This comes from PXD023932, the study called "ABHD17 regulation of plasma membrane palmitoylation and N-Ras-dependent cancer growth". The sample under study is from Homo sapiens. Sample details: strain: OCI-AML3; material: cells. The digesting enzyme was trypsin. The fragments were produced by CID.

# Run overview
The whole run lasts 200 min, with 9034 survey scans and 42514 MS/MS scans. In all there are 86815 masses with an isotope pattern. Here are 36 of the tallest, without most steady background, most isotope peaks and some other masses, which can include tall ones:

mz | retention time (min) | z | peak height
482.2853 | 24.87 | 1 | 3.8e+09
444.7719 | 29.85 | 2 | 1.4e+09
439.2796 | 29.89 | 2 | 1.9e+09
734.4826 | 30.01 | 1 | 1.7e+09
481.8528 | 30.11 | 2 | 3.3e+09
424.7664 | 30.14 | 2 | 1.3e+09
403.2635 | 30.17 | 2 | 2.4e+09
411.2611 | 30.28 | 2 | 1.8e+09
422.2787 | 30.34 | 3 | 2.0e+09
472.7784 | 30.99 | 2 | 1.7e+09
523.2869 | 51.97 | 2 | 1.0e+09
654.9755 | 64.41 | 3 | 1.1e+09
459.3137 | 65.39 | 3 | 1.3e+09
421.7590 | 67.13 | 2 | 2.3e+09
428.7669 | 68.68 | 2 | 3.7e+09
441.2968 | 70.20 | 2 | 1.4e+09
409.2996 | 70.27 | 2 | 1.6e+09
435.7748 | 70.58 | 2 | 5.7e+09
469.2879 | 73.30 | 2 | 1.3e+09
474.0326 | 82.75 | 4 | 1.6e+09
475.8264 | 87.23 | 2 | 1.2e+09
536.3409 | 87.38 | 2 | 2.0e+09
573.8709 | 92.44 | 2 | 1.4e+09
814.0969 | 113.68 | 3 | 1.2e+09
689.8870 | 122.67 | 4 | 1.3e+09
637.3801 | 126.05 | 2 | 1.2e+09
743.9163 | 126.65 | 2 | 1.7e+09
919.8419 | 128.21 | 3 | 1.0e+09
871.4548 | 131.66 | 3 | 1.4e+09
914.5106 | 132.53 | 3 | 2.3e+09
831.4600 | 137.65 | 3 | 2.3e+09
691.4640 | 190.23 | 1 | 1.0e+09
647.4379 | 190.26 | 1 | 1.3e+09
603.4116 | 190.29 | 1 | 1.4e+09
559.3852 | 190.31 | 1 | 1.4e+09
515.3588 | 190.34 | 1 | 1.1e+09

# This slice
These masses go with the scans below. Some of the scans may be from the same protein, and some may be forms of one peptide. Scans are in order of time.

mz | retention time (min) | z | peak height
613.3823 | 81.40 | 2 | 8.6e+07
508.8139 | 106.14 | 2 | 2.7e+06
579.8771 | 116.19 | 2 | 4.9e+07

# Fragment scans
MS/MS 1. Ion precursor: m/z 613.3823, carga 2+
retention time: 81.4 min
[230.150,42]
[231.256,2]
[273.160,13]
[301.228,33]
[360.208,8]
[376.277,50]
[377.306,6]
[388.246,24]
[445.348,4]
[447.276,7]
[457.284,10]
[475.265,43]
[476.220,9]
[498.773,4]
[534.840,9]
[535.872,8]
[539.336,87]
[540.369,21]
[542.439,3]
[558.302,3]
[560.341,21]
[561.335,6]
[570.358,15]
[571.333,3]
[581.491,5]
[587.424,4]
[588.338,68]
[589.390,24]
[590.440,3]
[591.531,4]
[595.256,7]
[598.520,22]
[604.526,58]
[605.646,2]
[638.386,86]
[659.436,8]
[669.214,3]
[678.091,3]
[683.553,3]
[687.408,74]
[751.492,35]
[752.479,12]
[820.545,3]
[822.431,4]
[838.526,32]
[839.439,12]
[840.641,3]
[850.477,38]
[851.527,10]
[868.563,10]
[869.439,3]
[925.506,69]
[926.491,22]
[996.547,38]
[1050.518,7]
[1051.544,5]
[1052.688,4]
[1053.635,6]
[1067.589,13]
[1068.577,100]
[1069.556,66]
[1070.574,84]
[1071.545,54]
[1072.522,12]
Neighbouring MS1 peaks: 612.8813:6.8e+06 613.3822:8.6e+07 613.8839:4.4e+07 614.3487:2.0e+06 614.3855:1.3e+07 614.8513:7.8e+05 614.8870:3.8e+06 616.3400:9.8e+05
Proposed sequence: [TMT6plex]-ASSIVYK[TMT6plex] (99%)
Ions assigned: 376.277 = y1 | 388.246 = b2 | 447.276 = a3 | 475.265 = b3 | 539.336 = y2 | 570.358 = b4-H2O | 588.338 = b4 | 638.386 = y3 | 687.408 = b5 | 751.492 = y4 | 820.545 = y5-H2O | 838.526 = y5 | 850.477 = b6

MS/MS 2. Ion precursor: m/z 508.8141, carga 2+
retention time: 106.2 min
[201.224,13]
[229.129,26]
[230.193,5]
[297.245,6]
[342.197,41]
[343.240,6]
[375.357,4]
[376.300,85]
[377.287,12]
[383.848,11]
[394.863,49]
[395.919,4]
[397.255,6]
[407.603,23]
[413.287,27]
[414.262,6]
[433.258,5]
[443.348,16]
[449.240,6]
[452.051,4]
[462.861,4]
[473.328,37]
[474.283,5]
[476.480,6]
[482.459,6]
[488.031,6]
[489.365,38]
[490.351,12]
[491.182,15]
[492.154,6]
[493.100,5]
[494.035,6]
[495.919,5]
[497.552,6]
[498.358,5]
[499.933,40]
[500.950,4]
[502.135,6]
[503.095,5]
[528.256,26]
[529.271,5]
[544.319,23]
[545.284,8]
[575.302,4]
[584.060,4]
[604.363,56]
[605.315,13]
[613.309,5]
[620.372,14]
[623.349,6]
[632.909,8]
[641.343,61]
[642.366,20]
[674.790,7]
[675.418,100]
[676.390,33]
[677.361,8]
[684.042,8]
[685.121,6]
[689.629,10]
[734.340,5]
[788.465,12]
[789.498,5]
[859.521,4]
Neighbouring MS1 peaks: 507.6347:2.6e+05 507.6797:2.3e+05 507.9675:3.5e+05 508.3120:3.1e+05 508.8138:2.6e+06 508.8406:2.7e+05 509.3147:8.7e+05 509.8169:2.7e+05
Proposed sequence: DLIADLK[TMT6plex] (98%)
Ions assigned: 342.197 = b3 | 489.365 = y2 | 528.256 = b5 | 604.363 = y3 | 623.349 = b6-H2O | 641.343 = b6 | 675.418 = y4

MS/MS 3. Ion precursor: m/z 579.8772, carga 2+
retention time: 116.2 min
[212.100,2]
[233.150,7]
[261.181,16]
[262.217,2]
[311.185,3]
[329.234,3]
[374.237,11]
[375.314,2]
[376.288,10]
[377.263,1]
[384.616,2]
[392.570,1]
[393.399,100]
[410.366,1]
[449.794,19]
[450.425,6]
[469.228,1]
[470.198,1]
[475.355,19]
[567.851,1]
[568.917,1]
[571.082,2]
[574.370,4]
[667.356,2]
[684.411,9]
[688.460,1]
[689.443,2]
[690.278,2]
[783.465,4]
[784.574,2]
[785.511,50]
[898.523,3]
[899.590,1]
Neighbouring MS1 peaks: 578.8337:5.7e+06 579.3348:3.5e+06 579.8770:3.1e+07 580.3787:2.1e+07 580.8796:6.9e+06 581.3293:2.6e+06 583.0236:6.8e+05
Proposed sequence: FIIPNVVK[TMT6plex] (99%)
Ions assigned: 212.100 = PN internal | 374.237 = b3 | 376.288 = y1 | 449.794 = y6++ | 475.355 = y2 | 667.356 = b6-NH3 | 684.411 = b6 | 688.460 = y4 | 783.465 = b7 | 785.511 = y5

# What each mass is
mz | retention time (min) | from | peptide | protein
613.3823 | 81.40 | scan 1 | [TMT6plex]-ASSIVYK[TMT6plex] | CD4
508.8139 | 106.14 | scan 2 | DLIADLK[TMT6plex] | ANXA6
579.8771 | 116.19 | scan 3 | FIIPNVVK[TMT6plex] | LDHA